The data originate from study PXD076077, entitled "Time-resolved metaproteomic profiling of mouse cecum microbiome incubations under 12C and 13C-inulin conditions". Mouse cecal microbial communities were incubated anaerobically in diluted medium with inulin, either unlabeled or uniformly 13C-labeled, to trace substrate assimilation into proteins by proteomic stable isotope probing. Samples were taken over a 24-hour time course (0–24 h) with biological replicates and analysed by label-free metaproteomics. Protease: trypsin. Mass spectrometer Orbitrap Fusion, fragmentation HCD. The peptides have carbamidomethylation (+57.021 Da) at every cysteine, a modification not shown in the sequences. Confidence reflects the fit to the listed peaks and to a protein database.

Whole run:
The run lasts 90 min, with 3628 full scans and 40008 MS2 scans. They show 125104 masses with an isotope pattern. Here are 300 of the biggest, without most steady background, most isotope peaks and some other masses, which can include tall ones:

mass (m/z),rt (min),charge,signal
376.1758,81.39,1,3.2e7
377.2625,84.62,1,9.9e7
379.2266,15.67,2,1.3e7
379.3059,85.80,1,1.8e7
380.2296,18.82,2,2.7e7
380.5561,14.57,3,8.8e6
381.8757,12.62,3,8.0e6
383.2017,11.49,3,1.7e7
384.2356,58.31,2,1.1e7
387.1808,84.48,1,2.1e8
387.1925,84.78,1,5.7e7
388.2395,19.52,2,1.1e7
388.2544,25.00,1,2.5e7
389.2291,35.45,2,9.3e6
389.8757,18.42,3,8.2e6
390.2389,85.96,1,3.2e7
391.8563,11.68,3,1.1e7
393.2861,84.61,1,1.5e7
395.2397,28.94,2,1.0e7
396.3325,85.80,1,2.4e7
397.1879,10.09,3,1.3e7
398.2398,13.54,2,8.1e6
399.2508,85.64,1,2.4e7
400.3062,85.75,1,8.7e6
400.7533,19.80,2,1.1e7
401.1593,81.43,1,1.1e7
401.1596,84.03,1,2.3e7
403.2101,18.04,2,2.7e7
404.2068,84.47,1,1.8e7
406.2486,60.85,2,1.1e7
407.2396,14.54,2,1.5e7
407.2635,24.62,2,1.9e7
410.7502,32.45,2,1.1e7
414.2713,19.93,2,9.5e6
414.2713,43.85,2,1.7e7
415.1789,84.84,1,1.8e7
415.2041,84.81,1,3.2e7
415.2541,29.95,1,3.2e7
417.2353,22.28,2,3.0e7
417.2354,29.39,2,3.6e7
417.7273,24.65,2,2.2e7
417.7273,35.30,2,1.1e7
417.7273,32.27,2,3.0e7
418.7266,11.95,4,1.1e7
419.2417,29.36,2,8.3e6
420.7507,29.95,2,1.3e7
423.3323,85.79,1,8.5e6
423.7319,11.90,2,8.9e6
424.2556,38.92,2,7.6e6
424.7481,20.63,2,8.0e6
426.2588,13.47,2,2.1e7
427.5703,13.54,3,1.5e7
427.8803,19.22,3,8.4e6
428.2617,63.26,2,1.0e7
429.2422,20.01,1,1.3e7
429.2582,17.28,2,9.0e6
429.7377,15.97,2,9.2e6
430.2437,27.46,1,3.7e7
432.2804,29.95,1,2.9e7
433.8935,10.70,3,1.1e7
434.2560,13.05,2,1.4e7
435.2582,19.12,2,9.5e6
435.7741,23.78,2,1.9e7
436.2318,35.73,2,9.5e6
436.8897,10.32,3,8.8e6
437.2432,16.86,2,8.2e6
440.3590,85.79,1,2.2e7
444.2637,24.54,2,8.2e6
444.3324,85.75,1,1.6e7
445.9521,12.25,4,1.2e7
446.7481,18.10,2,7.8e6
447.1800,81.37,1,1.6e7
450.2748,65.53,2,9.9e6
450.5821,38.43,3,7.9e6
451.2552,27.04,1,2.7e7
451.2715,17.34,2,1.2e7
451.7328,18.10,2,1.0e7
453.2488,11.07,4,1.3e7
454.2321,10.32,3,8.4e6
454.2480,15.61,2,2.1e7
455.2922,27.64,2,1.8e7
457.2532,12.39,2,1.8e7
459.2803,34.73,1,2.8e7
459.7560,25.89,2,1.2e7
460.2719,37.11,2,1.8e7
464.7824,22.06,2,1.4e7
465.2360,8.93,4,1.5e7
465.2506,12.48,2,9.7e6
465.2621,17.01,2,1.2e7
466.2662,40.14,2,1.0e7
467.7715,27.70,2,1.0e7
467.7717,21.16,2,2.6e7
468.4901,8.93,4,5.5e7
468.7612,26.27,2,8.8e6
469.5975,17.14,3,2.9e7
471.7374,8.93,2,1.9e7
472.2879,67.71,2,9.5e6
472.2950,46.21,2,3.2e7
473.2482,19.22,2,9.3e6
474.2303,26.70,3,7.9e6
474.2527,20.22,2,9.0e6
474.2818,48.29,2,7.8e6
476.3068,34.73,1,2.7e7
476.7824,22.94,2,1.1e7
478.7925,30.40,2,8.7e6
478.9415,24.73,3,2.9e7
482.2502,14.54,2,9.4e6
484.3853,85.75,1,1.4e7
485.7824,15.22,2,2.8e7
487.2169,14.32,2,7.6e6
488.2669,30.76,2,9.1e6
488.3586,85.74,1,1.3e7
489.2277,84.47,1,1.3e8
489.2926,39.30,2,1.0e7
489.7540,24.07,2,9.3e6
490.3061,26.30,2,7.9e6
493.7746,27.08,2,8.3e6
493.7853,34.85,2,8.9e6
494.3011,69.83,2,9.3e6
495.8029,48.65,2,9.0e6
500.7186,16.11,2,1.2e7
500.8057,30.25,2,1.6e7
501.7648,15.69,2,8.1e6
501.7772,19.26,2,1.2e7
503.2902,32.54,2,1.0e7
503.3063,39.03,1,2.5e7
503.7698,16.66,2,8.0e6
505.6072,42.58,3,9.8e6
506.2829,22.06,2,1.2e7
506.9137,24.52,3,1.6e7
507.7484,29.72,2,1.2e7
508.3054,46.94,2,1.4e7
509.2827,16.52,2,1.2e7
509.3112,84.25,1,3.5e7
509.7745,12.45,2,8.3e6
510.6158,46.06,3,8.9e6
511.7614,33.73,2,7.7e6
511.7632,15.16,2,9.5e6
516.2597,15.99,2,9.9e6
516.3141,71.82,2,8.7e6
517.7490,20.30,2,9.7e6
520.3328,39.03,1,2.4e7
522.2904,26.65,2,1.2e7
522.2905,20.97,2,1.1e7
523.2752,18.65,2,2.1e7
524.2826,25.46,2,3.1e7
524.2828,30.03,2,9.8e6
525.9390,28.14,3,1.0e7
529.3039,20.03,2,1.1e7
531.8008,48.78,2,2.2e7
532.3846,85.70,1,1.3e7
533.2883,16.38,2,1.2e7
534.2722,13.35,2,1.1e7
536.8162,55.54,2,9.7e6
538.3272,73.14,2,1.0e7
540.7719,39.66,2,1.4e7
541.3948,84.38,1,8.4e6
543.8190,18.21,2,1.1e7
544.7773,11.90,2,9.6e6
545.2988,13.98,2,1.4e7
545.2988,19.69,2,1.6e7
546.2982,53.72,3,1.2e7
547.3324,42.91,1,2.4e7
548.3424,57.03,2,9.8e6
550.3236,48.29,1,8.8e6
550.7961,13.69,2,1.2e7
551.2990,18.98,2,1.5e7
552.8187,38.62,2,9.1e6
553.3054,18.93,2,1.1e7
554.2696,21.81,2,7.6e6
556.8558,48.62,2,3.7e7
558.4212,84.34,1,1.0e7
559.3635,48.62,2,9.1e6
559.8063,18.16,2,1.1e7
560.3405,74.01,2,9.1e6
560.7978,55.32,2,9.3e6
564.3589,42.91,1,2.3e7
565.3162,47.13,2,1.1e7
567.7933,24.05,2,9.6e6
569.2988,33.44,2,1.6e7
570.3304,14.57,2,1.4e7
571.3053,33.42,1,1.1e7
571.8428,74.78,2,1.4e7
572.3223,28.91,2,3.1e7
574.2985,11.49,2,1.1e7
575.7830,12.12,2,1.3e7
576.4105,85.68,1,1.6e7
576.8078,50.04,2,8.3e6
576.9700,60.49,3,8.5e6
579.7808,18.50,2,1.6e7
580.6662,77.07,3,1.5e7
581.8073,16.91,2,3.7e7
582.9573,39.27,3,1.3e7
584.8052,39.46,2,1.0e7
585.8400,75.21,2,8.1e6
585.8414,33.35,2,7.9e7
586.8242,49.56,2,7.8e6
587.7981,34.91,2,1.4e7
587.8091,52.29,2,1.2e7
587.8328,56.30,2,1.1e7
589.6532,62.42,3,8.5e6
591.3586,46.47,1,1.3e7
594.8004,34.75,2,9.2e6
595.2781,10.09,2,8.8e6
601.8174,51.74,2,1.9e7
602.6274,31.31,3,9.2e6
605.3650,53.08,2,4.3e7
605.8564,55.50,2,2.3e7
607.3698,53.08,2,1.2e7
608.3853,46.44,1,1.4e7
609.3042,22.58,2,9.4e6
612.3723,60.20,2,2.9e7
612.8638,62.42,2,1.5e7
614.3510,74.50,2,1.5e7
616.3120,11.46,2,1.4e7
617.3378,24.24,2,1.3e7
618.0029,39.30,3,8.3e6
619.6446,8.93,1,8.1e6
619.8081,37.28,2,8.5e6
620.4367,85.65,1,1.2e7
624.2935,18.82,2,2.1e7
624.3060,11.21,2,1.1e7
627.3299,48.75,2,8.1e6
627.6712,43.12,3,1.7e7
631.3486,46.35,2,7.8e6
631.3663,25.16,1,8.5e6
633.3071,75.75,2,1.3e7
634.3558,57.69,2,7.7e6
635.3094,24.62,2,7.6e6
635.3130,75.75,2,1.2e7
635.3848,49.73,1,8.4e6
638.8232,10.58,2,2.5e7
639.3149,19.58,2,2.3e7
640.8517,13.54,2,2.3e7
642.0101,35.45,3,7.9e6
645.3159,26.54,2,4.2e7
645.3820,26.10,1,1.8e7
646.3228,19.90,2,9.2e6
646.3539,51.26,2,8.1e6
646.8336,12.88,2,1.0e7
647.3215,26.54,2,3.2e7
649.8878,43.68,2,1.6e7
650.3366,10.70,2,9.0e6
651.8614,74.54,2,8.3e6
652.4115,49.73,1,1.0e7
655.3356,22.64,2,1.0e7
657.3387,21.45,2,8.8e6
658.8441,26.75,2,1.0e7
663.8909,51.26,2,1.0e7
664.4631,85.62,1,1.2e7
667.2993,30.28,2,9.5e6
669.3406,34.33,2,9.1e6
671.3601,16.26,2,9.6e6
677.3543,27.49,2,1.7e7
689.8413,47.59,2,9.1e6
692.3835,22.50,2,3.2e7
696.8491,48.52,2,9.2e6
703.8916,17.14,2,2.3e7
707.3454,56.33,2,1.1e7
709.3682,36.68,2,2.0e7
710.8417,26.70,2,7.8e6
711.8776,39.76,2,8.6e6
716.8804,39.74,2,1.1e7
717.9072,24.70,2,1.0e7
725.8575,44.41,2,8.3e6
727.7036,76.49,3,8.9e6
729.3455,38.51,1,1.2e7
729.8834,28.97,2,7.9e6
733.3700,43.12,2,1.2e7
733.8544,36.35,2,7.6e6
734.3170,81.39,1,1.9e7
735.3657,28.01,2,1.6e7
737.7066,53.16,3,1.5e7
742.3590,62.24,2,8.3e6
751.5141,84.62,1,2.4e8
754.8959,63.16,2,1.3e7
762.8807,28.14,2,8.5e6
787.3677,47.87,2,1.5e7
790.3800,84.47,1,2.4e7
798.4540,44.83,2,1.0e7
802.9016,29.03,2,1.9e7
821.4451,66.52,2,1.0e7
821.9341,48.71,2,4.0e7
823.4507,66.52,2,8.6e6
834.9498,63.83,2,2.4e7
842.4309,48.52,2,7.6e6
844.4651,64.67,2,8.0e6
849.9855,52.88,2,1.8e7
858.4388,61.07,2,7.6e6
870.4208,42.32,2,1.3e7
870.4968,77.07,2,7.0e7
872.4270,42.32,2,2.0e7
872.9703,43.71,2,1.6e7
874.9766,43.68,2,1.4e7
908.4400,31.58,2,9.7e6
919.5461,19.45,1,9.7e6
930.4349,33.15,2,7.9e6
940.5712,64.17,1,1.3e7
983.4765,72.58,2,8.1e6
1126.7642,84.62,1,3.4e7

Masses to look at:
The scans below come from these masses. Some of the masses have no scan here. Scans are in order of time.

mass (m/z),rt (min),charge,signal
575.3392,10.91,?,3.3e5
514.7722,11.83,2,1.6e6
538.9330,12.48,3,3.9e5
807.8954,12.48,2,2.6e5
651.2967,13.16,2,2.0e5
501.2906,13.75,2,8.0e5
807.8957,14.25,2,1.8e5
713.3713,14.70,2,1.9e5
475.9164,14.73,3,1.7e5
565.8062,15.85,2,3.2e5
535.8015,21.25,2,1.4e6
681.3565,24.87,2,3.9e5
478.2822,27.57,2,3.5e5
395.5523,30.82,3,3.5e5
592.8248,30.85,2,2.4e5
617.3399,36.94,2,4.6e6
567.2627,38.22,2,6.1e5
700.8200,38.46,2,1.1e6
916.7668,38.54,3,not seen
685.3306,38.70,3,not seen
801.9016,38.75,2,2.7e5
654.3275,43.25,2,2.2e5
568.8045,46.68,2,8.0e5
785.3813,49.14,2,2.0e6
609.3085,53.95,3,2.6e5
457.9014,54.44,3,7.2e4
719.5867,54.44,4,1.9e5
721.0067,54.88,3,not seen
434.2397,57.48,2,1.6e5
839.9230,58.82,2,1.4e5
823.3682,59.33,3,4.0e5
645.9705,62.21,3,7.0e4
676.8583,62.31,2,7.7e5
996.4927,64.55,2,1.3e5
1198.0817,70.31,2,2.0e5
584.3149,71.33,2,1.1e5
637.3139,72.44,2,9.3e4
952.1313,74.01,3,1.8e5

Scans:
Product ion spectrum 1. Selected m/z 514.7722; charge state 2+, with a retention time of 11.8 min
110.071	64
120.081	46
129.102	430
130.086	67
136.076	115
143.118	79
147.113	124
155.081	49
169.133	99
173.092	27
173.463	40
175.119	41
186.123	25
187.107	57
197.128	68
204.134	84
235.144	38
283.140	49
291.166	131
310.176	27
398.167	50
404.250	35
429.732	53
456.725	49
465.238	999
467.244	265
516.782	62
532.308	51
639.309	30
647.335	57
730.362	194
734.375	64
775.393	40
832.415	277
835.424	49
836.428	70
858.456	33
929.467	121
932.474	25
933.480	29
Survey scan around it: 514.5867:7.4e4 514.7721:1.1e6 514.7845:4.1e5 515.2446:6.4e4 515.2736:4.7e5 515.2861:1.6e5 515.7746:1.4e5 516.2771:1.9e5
Annotation:
147.113 → y1 +K
204.134 → y2 +G
291.166 → y3 +S
404.250 → y4 +I
532.308 → y5 +Q
647.335 → y6 +D
775.393 → y7 +Q
832.415 → y8 +G
929.467 → y9 +P
465.238 → y9++
197.128 → b2 +VP
129.102 → y1-H2O
130.086 → y1-NH3
186.123 → y2-H2O
187.107 → y2-NH3
456.725 → y9-NH3++
169.133 → a2
155.081 → int. PG
283.140 → int. PGQ
398.167 → int. PGQD
639.309 → int. PGQDQI
Best match: VPGQDQISGK, 99%

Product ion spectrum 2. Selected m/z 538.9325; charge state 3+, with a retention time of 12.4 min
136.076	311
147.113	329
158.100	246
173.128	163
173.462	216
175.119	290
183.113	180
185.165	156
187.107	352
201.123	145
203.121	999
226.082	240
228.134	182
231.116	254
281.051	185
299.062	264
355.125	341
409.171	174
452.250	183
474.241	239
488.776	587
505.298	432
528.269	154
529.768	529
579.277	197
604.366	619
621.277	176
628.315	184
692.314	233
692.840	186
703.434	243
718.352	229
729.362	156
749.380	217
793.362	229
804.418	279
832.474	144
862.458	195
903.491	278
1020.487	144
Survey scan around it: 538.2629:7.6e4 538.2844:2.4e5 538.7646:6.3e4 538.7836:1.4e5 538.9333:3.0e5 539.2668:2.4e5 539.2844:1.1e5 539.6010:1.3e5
Annotation:
175.119 → y1 +R
474.241 → y4 +NAN
621.277 → y5 +M[Oxidation]
692.314 → y6 +A
793.362 → y7 +T
1020.487 → y9 +NL
579.277 → y10++ +H
692.840 → y12++ +VQ
231.116 → b2 +MV
628.315 → y6-CH4SO
729.362 → y7-CH4SO
804.418 → b7-H2O
203.121 → a2
Best match: MVVQHNLTAM[Oxidation]NANR, 85% / MVVQHNLTAMNSNR, 10%
Different peptides fit this precursor.

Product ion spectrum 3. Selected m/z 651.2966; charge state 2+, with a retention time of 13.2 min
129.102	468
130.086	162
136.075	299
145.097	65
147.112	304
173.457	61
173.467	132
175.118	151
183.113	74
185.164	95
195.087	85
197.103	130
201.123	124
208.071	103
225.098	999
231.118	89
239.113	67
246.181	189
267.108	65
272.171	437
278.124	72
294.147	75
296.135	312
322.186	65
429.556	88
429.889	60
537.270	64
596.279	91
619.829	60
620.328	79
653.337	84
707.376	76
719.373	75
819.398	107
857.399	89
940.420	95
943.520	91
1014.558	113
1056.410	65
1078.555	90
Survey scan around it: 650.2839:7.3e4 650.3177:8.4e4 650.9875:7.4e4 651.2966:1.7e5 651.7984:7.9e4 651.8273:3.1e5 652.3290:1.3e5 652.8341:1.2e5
Annotation:
147.112 → y1 +K
246.181 → y2 +V
857.399 → y7
1056.410 → b9
129.102 → y1-H2O
130.086 → y1-NH3
Best match: DDTLHETEDVK, 75%
Looks chimeric with: SHASNVGIATAM[Oxidation]K (2+, m/z 651.83): b2 225.098, y2 294.147, b3 296.135, y5 537.270, b6 596.279, y7 707.376, y11 1078.555

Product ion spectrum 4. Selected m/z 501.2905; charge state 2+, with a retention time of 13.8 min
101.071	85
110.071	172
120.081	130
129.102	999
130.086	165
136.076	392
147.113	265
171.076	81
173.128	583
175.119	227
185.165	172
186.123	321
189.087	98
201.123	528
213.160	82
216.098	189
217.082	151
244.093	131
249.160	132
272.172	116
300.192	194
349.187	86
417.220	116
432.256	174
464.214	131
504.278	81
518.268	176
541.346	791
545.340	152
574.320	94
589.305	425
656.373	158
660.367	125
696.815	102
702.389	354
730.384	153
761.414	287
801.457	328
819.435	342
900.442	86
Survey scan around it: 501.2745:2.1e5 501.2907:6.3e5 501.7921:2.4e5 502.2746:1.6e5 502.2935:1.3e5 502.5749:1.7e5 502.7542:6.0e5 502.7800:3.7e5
Annotation:
175.119 → y1 +R
417.220 → y5
518.268 → y6 +T
589.305 → y7 +A
702.389 → y8 +I
801.457 → y9 +V
201.123 → b2 +TV
300.192 → b3 +V
173.128 → a2
216.098 → int. TGG
Best match: TVVIATGGAGR, 99%

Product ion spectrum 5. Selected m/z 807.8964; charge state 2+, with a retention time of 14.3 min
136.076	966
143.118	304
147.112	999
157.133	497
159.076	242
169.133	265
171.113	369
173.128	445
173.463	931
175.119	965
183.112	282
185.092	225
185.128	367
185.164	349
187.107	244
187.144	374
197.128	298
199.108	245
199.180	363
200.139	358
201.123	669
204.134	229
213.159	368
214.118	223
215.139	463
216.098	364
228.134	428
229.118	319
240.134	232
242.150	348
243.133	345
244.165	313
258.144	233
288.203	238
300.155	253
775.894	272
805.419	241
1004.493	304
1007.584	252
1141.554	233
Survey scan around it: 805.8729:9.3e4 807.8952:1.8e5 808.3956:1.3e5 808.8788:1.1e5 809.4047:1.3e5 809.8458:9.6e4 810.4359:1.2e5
Annotation:
175.119 → y1 +R
1004.493 → y9
1141.554 → b10
183.112 → b2-CH4SO
775.894 → precursor-CH4SO++
Best match: M[Oxidation]VVQHNLTAMNANR, 60%

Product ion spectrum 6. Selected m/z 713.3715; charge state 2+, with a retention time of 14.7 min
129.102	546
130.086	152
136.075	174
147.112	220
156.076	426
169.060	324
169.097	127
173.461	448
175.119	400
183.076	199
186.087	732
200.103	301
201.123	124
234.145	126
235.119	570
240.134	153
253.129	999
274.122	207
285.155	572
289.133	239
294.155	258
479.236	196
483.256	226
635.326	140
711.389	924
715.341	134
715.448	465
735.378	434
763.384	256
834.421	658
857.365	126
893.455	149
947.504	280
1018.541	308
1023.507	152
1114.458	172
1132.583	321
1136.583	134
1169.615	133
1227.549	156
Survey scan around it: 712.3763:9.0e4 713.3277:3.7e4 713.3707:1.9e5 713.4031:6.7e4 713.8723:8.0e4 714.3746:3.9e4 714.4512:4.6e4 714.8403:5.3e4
Annotation:
175.119 → y1 +R
635.326 → y5
763.384 → y7 +AG
834.421 → y8 +A
947.504 → y9 +I
1018.541 → y10 +A
1132.583 → y11 +N
294.155 → b3 +VGH
479.236 → b5 +NA
129.102 → a2
200.103 → int. AAG
Best match: VGHNAIAAGFQGQR, 99%

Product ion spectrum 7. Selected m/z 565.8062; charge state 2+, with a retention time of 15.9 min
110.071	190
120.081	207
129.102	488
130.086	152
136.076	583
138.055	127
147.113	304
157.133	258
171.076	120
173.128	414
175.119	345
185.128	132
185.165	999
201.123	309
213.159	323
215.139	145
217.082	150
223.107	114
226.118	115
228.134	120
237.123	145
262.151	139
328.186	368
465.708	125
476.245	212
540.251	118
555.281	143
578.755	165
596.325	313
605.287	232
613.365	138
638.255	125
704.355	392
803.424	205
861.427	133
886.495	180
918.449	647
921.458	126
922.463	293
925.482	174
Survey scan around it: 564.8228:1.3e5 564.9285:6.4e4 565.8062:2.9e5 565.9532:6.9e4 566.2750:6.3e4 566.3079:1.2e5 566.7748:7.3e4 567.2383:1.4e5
Annotation:
147.113 → y1 +K
476.245 → y4 +SQN
605.287 → y5 +E
704.355 → y6 +V
803.424 → y7 +V
918.449 → y8 +D
213.159 → b2 +VI
328.186 → b3 +D
129.102 → y1-H2O
130.086 → y1-NH3
185.165 → a2
Best match: VIDVVESQNK, 99%

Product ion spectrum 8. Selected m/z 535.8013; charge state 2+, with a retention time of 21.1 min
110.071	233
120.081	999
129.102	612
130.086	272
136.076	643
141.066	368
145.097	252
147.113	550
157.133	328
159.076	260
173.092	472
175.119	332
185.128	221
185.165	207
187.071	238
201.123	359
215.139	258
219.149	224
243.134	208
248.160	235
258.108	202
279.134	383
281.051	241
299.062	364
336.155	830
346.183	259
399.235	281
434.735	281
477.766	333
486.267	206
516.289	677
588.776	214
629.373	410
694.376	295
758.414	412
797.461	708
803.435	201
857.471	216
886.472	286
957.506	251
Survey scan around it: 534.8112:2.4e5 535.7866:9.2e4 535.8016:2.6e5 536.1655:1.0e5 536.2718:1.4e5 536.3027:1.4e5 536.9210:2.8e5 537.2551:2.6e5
Annotation:
175.119 → y1 +R
346.183 → y3 +GN
516.289 → y5 +GL
629.373 → y6 +I
758.414 → y7 +E
886.472 → y8 +Q
957.506 → y9 +A
185.128 → b2 +IA
434.735 → y8-H2O++
157.133 → a2
Best match: IAQEIGLGNR, 99%

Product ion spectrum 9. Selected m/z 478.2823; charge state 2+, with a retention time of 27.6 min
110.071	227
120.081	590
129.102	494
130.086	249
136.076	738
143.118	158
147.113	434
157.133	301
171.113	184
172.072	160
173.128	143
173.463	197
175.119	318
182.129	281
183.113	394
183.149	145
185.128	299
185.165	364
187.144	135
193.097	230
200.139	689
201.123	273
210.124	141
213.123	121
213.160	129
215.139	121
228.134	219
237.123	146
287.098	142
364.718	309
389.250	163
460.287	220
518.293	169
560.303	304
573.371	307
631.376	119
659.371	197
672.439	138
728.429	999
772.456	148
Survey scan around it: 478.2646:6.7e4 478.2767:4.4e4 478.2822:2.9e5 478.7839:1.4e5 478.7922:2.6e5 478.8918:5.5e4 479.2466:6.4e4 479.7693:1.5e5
Annotation:
175.119 → y1 +R
389.250 → y3 +LT
518.293 → y4 +E
631.376 → y5 +L
728.429 → y6 +P
364.718 → y6++
228.134 → b2 +QV
210.124 → b2-H2O
200.139 → a2
Best match: QVPLELTR, 85%

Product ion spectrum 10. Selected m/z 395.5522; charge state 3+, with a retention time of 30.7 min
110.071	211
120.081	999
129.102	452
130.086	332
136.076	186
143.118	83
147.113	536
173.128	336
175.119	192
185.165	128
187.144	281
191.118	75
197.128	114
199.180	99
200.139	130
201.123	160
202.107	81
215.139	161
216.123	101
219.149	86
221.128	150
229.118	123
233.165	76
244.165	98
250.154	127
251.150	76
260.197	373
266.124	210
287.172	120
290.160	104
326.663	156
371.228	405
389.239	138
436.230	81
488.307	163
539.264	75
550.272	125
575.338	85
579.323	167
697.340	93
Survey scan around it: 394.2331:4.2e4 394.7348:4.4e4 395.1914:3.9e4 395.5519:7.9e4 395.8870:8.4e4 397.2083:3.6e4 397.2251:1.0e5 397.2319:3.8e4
Annotation:
147.113 → y1 +K
260.197 → y2 +I
389.239 → y3 +E
488.307 → y4 +V
266.124 → b3 +GAH
436.230 → b5 +IG
550.272 → b6 +N
697.340 → b7 +F
129.102 → y1-H2O
130.086 → y1-NH3
371.228 → y3-H2O
201.123 → int. VE-CO
229.118 → int. VE
251.150 → int. HI
110.071 → imm(H)
120.081 → imm(F)
Best match: GAHIGNFVEIK, 99%

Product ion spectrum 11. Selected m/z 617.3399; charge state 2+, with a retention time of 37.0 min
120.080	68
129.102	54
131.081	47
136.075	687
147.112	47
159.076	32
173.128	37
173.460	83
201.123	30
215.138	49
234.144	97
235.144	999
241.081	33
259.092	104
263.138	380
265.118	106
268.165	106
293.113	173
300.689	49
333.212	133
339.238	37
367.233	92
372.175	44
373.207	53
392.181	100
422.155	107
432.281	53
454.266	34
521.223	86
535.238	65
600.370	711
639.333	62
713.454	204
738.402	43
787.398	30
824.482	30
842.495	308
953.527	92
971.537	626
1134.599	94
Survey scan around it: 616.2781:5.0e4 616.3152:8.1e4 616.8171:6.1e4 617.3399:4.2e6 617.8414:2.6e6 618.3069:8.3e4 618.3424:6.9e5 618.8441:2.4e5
Annotation: none made
Best match: no peptide assigned

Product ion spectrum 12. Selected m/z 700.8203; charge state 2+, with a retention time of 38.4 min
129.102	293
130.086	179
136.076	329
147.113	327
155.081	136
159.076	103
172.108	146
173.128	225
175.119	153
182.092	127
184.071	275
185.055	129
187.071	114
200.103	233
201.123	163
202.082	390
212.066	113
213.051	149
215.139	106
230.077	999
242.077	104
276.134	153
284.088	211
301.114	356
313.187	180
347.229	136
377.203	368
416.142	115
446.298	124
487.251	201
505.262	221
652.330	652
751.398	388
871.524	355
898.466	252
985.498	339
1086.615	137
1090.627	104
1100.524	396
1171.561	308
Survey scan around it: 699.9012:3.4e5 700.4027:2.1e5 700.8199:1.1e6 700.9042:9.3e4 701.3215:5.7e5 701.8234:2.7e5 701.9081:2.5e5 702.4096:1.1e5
Annotation:
147.113 → y1 +K
377.203 → y3 +TE
505.262 → y4 +Q
652.330 → y5 +F
751.398 → y6 +V
898.466 → y7 +F
985.498 → y8 +S
1100.524 → y9 +D
1171.561 → y10 +A
230.077 → b2 +ND
301.114 → b3 +A
416.142 → b4 +D
129.102 → y1-H2O
130.086 → y1-NH3
487.251 → y4-H2O
212.066 → b2-H2O
213.051 → b2-NH3
284.088 → b3-NH3
202.082 → a2
159.076 → int. DA-CO
187.071 → int. DA
276.134 → int. FQ
Best match: NDADSFVFQTEK, 99%
Looks chimeric with: QAITNPNTIVSIK (2+, m/z 699.90): b2 200.103, b3 313.187, y3 347.229, y4 446.298, y8 871.524, y10 1086.615

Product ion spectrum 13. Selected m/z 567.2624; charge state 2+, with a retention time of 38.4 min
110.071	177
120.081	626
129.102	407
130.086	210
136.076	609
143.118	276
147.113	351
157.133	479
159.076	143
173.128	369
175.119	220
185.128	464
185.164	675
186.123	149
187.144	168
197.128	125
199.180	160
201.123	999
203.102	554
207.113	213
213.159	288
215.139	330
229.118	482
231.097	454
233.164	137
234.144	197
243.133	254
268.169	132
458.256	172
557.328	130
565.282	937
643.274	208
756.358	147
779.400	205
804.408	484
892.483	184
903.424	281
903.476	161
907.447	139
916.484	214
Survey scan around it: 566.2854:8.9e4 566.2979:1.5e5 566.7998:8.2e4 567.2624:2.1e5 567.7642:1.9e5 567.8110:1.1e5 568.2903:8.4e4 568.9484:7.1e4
Annotation:
147.113 → y1 +K
234.144 → y2 +S
643.274 → y5 +YMD
756.358 → y6 +L
903.424 → y7 +F
231.097 → b2 +TE
129.102 → y1-H2O
130.086 → y1-NH3
203.102 → a2
120.081 → imm(F)
136.076 → imm(Y)
Best match: TEFLYMDSK, 99%

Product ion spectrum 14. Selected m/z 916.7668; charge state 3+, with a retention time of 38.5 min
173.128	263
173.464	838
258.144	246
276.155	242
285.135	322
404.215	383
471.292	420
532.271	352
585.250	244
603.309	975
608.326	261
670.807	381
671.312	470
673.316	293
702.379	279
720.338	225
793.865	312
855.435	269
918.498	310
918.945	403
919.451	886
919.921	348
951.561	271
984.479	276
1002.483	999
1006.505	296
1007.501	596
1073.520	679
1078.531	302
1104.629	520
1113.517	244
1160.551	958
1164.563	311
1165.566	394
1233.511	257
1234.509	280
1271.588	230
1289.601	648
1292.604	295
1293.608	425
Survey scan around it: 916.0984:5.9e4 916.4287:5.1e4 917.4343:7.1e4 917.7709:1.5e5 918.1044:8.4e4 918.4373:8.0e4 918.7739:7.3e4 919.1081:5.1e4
Annotation:
276.155 → y2 +EK
404.215 → y3 +Q
532.271 → y4 +Q
603.309 → y5 +A
702.379 → y6 +V
1002.483 → y9 +GDQ
1073.520 → y10 +A
1160.551 → y11 +S
1289.601 → y12 +E
285.135 → b2 +HF
855.435 → b7
984.479 → b8 +E
1113.517 → b9 +E
793.865 → b14++
258.144 → y2-H2O
1271.588 → y12-H2O
670.807 → b12-H2O++
720.338 → b13-H2O++
671.312 → b12-H2O++ isotope
Best match: HFKEDVVEESGTVESAGDQVAQQEK selected as M+2, 99%

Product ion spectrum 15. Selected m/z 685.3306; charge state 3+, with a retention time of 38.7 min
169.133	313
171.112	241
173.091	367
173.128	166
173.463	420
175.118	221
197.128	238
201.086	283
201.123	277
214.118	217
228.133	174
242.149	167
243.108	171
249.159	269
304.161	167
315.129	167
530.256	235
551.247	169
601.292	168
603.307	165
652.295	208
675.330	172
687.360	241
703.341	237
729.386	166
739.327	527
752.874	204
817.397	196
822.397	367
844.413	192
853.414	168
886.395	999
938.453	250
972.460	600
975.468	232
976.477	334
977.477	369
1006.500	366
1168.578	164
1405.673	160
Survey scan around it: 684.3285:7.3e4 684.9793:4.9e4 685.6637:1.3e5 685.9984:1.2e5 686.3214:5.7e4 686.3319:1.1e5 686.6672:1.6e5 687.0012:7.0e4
Annotation:
551.247 → y5
652.295 → y6 +T
739.327 → y7 +S
886.395 → y8 +F
201.086 → b2 +AE
972.460 → b9
1168.578 → b11 +PV
675.330 → y7-CH4SO
822.397 → y8-CH4SO
173.091 → a2
Best match: AESLKDVNDPVFSTEAM[Oxidation]GK, 90%

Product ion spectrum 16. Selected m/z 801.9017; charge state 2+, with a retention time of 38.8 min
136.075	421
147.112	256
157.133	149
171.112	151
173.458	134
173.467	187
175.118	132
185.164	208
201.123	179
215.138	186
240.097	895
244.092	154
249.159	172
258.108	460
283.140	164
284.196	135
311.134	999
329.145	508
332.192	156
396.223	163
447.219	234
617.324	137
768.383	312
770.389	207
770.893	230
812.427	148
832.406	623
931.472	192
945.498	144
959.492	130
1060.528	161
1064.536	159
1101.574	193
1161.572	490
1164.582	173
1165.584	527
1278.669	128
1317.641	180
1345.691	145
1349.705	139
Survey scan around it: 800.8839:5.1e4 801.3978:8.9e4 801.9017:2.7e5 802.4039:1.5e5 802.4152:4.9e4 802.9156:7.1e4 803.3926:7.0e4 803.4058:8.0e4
Annotation:
147.112 → y1 +K
332.192 → y3 +NA
447.219 → y4 +D
617.324 → y6 +AV
832.406 → y8 +NT
945.498 → y9 +L
1060.528 → y10 +D
1161.572 → y11 +T
1345.691 → y13 +AI
258.108 → b2 +EQ
329.145 → b3 +A
201.123 → y2-NH3
240.097 → b2-H2O
311.134 → b3-H2O
171.112 → int. AV
215.138 → int. IT
Best match: EQAITDLNTAVDNAK, 70% / EQALTDLNTAVDNAK, 25%
Leucine and isoleucine cannot be told apart here.

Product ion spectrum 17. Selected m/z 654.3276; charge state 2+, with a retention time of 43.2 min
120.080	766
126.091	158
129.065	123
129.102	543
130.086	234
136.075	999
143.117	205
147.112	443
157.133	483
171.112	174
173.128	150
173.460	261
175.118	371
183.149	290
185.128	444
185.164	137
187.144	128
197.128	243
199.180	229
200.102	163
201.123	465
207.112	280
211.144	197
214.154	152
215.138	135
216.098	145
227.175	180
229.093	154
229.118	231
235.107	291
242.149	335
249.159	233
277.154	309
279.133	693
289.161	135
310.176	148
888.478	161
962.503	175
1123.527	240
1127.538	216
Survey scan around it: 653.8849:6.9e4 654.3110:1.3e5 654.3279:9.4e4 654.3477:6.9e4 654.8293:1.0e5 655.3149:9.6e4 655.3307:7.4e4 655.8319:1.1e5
Annotation:
147.112 → y1 +K
310.176 → y2 +Y
1123.527 → y10
185.128 → b2 +LA
242.149 → b3 +G
129.102 → y1-H2O
130.086 → y1-NH3
157.133 → a2
214.154 → a3
200.102 → int. AGA
136.075 → imm(Y)
Best match: LAGADNLDDLYK, 90%

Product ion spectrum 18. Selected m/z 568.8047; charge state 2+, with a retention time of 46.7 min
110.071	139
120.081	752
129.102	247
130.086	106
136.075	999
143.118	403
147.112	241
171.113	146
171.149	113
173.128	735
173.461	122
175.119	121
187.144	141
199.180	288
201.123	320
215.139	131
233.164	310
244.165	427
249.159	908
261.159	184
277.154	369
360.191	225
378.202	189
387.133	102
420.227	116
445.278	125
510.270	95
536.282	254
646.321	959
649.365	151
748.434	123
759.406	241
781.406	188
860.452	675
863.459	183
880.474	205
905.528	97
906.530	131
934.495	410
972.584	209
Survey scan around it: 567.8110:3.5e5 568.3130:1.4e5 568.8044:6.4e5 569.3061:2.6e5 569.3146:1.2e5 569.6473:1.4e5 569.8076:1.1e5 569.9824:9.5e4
Annotation:
147.112 → y1 +K
420.227 → y3 +CL
646.321 → y5 +PE
759.406 → y6 +L
860.452 → y7 +T
277.154 → b2 +YL
378.202 → b3 +T
129.102 → y1-H2O
130.086 → y1-NH3
360.191 → b3-H2O
249.159 → a2
187.144 → int. LT-CO
215.139 → int. LT
387.133 → int. PEC
136.075 → imm(Y)
Best match: YLTLPECLK, 99%

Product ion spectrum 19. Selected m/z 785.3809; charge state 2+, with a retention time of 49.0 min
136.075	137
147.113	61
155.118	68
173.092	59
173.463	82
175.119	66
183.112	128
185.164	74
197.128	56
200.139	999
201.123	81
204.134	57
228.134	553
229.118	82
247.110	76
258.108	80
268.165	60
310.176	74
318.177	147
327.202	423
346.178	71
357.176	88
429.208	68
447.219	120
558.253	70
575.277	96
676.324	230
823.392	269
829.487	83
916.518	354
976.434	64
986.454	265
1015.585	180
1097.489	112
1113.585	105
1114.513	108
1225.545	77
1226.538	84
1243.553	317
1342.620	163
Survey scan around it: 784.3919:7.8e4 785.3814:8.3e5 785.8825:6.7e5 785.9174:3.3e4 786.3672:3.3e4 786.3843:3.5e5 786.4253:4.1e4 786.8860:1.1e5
Annotation:
147.113 → y1 +K
204.134 → y2 +G
318.177 → y3 +N
447.219 → y4 +E
575.277 → y5 +Q
676.324 → y6 +T
823.392 → y7 +F
986.454 → y8 +Y
1114.513 → y9 +Q
1243.553 → y10 +E
1342.620 → y11 +V
228.134 → b2 +NL
327.202 → b3 +V
429.208 → y4-H2O
558.253 → y5-NH3
1097.489 → y9-NH3
1225.545 → y10-H2O
1226.538 → y10-NH3
310.176 → b3-NH3
200.139 → a2
201.123 → int. VE-CO
229.118 → int. VE
258.108 → int. EQ
357.176 → int. VEQ
136.075 → imm(Y)
Best match: NLVEQYFTQENGK, 99%

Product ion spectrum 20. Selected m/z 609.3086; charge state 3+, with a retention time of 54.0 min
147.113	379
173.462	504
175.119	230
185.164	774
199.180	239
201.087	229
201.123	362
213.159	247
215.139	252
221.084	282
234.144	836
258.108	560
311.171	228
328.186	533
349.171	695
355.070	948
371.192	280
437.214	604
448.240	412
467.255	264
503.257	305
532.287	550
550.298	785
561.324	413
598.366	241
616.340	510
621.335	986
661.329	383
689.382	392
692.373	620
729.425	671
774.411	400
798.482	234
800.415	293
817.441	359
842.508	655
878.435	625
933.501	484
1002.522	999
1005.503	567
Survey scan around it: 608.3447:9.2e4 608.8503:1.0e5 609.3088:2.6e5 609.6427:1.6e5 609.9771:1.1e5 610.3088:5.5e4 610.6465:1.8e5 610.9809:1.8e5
Annotation:
147.113 → y1 +K
234.144 → y2 +S
349.171 → y3 +D
448.240 → y4 +V
561.324 → y5 +L
689.382 → y6 +Q
817.441 → y7 +Q
1005.503 → y9 +GM
503.257 → y9++
437.214 → b4
550.298 → b5 +I
621.335 → b6 +A
311.171 → b6++
692.373 → b7 +A
878.435 → b9 +EG
800.415 → y7-NH3
532.287 → b5-H2O
185.164 → int. LV-CO
201.087 → int. AE
213.159 → int. LV
258.108 → int. AEG
328.186 → int. LVD
Best match: HDLAIAAEGMQQLVDSK, 50% / HDLALAAEGMQQLVDSK, 50%
Leucine and isoleucine cannot be told apart here.

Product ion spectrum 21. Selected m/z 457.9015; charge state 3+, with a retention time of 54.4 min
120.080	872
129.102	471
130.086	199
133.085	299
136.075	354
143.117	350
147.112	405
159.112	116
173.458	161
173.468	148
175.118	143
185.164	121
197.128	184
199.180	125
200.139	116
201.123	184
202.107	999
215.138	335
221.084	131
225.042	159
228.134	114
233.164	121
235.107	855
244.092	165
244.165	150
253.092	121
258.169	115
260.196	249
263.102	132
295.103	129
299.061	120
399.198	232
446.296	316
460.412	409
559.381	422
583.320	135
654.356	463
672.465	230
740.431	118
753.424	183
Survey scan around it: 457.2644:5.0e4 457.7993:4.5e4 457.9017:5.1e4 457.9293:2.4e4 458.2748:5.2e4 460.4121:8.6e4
Annotation:
147.112 → y1 +K
399.198 → y3 +HD
583.320 → y5 +AI
654.356 → y6 +A
753.424 → y7 +V
263.102 → b2 +DF
129.102 → y1-H2O
130.086 → y1-NH3
235.107 → a2
120.080 → imm(F)
Best match: DFENLVAAIHDK, 99%

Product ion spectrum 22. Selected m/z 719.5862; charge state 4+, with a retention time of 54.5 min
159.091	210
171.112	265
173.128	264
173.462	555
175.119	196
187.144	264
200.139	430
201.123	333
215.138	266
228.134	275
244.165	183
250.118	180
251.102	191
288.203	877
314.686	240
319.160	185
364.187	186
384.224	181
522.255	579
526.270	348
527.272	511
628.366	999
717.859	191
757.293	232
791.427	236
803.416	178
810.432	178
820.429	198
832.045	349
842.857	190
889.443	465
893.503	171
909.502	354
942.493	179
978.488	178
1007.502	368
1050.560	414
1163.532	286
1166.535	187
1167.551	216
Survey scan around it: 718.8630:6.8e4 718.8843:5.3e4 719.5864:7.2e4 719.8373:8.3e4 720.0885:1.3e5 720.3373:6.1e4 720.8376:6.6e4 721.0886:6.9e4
Annotation:
319.160 → y3 +DGK
628.366 → y6 +PLV
314.686 → y6++
791.427 → y7 +Y
1007.502 → y9 +SE
978.488 → y17++
757.293 → b7
842.857 → b14++
Best match: GTHM[Oxidation]ENAYDFYKPNLASEYPLVDGK, 90%

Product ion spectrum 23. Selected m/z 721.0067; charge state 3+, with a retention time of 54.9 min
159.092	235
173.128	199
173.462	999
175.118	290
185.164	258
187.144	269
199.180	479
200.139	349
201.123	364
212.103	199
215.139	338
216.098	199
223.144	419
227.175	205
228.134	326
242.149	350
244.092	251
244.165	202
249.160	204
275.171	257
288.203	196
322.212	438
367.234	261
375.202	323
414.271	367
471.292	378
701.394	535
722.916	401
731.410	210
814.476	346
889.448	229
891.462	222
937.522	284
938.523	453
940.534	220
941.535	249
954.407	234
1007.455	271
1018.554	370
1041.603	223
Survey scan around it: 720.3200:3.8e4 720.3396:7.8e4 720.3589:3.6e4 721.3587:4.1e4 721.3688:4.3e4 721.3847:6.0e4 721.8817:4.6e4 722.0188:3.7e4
Annotation:
275.171 → y3 +GAK
471.292 → y5 +PV
731.410 → y7 +IM[Oxidation]
1007.455 → b9
200.139 → y2-H2O
201.123 → y2-NH3
Best match: HADNNVDIQEFM[Oxidation]IM[Oxidation]PVGAK, 60%

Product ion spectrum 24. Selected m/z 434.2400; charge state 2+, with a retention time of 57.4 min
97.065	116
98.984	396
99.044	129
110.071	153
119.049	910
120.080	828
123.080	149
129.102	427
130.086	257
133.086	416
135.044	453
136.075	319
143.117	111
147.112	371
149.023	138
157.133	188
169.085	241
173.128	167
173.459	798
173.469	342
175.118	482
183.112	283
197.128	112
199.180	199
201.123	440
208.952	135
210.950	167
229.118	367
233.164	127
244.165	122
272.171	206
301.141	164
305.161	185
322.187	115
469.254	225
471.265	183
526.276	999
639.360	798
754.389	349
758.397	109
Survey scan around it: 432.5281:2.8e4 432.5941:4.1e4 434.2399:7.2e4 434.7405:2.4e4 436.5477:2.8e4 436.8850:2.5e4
Annotation:
175.118 → y1 +R
322.187 → y2 +F
469.254 → y3 +F
526.276 → y4 +G
639.360 → y5 +I
754.389 → y6 +D
229.118 → b2 +LD
305.161 → y2-NH3
201.123 → a2
120.080 → imm(F)
Best match: LDIGFFR, 98%

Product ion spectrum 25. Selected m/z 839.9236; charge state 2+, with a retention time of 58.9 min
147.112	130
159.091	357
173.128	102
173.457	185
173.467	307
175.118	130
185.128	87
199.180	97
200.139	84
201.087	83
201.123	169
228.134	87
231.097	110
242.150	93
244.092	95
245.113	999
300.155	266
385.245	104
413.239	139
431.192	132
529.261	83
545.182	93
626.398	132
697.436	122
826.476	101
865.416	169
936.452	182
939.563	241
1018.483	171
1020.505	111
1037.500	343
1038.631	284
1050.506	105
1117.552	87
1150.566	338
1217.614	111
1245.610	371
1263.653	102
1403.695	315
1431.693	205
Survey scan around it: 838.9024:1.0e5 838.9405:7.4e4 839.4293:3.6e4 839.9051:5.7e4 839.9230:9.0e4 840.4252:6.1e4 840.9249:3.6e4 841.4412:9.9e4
Annotation:
175.118 → y1 +R
865.416 → y8
936.452 → y9 +A
1037.500 → y10 +T
231.097 → b2 +TE
529.261 → b5 +ANL
Best match: TEANLLTAFAGESQAR, 90%

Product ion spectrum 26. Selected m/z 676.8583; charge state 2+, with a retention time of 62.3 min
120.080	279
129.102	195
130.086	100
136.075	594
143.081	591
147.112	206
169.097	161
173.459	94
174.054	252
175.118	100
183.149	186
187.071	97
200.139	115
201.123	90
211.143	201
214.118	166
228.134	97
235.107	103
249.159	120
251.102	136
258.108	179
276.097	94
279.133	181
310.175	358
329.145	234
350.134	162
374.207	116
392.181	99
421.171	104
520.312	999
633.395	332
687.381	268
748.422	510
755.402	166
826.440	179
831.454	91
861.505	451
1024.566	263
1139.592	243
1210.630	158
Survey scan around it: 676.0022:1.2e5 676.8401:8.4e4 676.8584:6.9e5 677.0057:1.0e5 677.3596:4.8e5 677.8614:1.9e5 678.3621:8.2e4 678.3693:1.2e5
Annotation:
147.112 → y1 +K
310.175 → y2 +Y
520.312 → y4 +PL
633.395 → y5 +L
748.422 → y6 +D
861.505 → y7 +L
1024.566 → y8 +Y
1139.592 → y9 +D
1210.630 → y10 +A
143.081 → b2 +AA
214.118 → b3 +A
329.145 → b4 +D
129.102 → y1-H2O
130.086 → y1-NH3
183.149 → int. LP-CO
187.071 → int. AD
211.143 → int. LP
258.108 → int. AAD
350.134 → int. ADY
374.207 → int. PLY
392.181 → int. DYL
421.171 → int. AADY
136.075 → imm(Y)
Best match: AAADYLDLPLYK, 99%

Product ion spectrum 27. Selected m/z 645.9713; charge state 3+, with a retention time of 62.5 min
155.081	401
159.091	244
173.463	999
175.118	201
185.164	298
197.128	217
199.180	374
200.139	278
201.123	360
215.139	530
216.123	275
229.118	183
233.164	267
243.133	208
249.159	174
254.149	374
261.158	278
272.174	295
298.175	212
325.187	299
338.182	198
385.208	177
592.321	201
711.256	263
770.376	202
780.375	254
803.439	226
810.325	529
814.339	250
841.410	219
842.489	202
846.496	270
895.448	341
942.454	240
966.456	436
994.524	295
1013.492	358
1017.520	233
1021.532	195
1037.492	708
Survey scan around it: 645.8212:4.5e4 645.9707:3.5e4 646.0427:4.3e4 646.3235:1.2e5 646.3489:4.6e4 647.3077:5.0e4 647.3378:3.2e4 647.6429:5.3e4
Annotation:
770.376 → y5
841.410 → y6 +A
942.454 → y7 +T
1013.492 → y8 +A
711.256 → b6
810.325 → b7 +V
159.091 → imm(W)
Best match: HEDVDDVIATAWNWHK, 90%

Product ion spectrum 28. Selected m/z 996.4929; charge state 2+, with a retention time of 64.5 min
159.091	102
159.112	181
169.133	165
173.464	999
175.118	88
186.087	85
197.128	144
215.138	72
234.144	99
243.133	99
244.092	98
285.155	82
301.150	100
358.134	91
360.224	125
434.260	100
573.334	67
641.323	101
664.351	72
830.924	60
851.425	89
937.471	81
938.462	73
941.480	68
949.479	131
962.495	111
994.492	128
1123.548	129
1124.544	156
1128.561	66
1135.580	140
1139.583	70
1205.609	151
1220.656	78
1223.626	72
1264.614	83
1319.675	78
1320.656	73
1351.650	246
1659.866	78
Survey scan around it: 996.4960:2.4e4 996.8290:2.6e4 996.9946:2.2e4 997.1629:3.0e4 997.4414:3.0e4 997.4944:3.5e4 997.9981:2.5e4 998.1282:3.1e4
Annotation:
234.144 → y2 +SK
434.260 → y4 +SL
664.351 → y6 +TE
949.479 → y9 +GDL
1135.580 → y11 +SV
1264.614 → y12 +E
1351.650 → y13 +S
285.155 → b3 +AVN
641.323 → b6 +ENL
358.134 → int. NEN
Best match: AVNENLSESVGDLTESLSK, 90%

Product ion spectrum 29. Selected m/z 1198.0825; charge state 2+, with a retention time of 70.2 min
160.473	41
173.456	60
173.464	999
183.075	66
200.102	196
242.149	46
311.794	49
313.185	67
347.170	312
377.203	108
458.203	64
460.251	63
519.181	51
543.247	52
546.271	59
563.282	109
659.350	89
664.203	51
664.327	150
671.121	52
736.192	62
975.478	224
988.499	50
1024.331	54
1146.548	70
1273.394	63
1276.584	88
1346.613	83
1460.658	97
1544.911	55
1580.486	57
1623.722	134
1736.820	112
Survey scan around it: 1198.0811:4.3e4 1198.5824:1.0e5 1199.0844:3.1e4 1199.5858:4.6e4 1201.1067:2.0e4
Annotation: none made
Best match: none found

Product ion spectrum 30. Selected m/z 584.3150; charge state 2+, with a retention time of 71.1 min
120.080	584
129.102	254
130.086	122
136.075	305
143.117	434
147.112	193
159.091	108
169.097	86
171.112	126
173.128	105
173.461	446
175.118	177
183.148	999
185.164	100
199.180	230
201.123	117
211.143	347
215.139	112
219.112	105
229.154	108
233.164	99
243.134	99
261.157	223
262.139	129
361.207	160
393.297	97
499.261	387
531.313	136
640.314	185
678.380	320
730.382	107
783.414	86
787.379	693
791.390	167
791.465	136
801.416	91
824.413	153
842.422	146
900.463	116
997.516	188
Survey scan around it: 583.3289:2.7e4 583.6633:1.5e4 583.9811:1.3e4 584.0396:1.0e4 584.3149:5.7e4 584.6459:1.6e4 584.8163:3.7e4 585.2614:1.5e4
Annotation:
147.112 → y1 +K
261.157 → y2 +N
640.314 → y5 +TFM
787.379 → y6 +F
900.463 → y7 +I
997.516 → y8 +P
499.261 → y8++
171.112 → b2 +GI
129.102 → y1-H2O
130.086 → y1-NH3
143.117 → a2
120.080 → imm(F)
Best match: GIPIFTFMNK, 99%

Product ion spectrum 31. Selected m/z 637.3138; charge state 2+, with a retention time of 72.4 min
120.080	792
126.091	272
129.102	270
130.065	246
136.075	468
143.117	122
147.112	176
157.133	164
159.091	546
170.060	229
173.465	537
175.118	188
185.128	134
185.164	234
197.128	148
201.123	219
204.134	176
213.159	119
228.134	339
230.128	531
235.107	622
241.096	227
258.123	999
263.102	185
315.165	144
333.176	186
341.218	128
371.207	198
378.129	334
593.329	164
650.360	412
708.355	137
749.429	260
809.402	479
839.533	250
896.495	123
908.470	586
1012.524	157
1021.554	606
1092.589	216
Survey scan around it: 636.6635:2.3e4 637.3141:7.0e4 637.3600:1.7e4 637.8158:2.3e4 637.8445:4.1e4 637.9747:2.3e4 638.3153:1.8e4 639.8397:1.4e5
Annotation:
175.118 → y1 +R
650.360 → y6
749.429 → y7 +V
896.495 → y8 +F
263.102 → b2 +DF
378.129 → b3 +D
235.107 → a2
120.080 → imm(F)
Best match: DFDFVAASFVR, 99%

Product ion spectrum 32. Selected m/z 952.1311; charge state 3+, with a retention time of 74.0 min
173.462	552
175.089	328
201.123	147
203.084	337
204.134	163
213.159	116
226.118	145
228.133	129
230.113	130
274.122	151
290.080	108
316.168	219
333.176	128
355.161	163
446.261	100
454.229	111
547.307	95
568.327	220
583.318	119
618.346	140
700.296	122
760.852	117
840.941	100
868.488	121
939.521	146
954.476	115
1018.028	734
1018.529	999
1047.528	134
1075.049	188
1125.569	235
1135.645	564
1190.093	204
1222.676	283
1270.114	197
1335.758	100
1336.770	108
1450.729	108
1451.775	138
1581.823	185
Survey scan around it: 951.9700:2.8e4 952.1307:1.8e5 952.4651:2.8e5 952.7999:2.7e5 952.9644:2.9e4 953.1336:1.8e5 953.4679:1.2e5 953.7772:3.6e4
Annotation:
204.134 → y2 +GK
333.176 → y3 +E
446.261 → y4 +I
547.307 → y5 +T
618.346 → y6 +A
868.488 → y8 +HL
939.521 → y9 +A
1135.645 → y11 +PV
568.327 → y11++
1222.676 → y12 +S
1335.758 → y13 +L
1581.823 → y15 +MD
1018.028 → y19++
1075.049 → y20++ +N
1125.569 → y21++ +T
1190.093 → y22++ +E
1270.114 → y23++ +C
203.084 → b2 +AM
316.168 → b3 +L
175.089 → a2
201.123 → int. LS
226.118 → int. PQ
274.122 → int. LC
290.080 → int. CE
355.161 → int. PQE
454.229 → int. PQEV
700.296 → int. PQEVMD
1018.529 → y19++ isotope
1336.770 → y13 isotope
Best match: AMLCETNPQEVMDLSPVAHLATIEGK, 99%

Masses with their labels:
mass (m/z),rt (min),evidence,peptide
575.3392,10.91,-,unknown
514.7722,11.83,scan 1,VPGQDQISGK
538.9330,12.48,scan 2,MVVQHNLTAM[Oxidation]NANR
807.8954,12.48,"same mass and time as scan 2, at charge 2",MVVQHNLTAM[Oxidation]NANR
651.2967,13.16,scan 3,DDTLHETEDVK (uncertain)
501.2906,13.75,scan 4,TVVIATGGAGR
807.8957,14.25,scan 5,M[Oxidation]VVQHNLTAMNANR (uncertain)
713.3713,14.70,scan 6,VGHNAIAAGFQGQR
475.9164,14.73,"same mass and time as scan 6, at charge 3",VGHNAIAAGFQGQR
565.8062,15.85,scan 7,VIDVVESQNK
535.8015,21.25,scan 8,IAQEIGLGNR
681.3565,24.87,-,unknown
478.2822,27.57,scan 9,QVPLELTR
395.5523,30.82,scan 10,GAHIGNFVEIK
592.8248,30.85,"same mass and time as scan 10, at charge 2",GAHIGNFVEIK
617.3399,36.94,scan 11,unknown
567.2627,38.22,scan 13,TEFLYMDSK
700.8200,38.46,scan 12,NDADSFVFQTEK
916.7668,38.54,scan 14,HFKEDVVEESGTVESAGDQVAQQEK selected as M+2
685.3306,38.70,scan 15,AESLKDVNDPVFSTEAM[Oxidation]GK
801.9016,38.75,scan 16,EQAITDLNTAVDNAK (I or L uncertain)
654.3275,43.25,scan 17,LAGADNLDDLYK
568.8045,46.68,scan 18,YLTLPECLK
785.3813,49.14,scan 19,NLVEQYFTQENGK
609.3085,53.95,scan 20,HDLAIAAEGMQQLVDSK (I or L uncertain)
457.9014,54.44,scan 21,DFENLVAAIHDK
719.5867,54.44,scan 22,GTHM[Oxidation]ENAYDFYKPNLASEYPLVDGK
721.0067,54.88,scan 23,HADNNVDIQEFM[Oxidation]IM[Oxidation]PVGAK (uncertain)
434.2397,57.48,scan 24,LDIGFFR
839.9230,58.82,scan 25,TEANLLTAFAGESQAR
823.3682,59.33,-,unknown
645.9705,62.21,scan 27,HEDVDDVIATAWNWHK
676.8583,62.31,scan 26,AAADYLDLPLYK
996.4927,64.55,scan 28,AVNENLSESVGDLTESLSK
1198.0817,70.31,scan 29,unknown
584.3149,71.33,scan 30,GIPIFTFMNK
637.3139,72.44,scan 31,DFDFVAASFVR
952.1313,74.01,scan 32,AMLCETNPQEVMDLSPVAHLATIEGK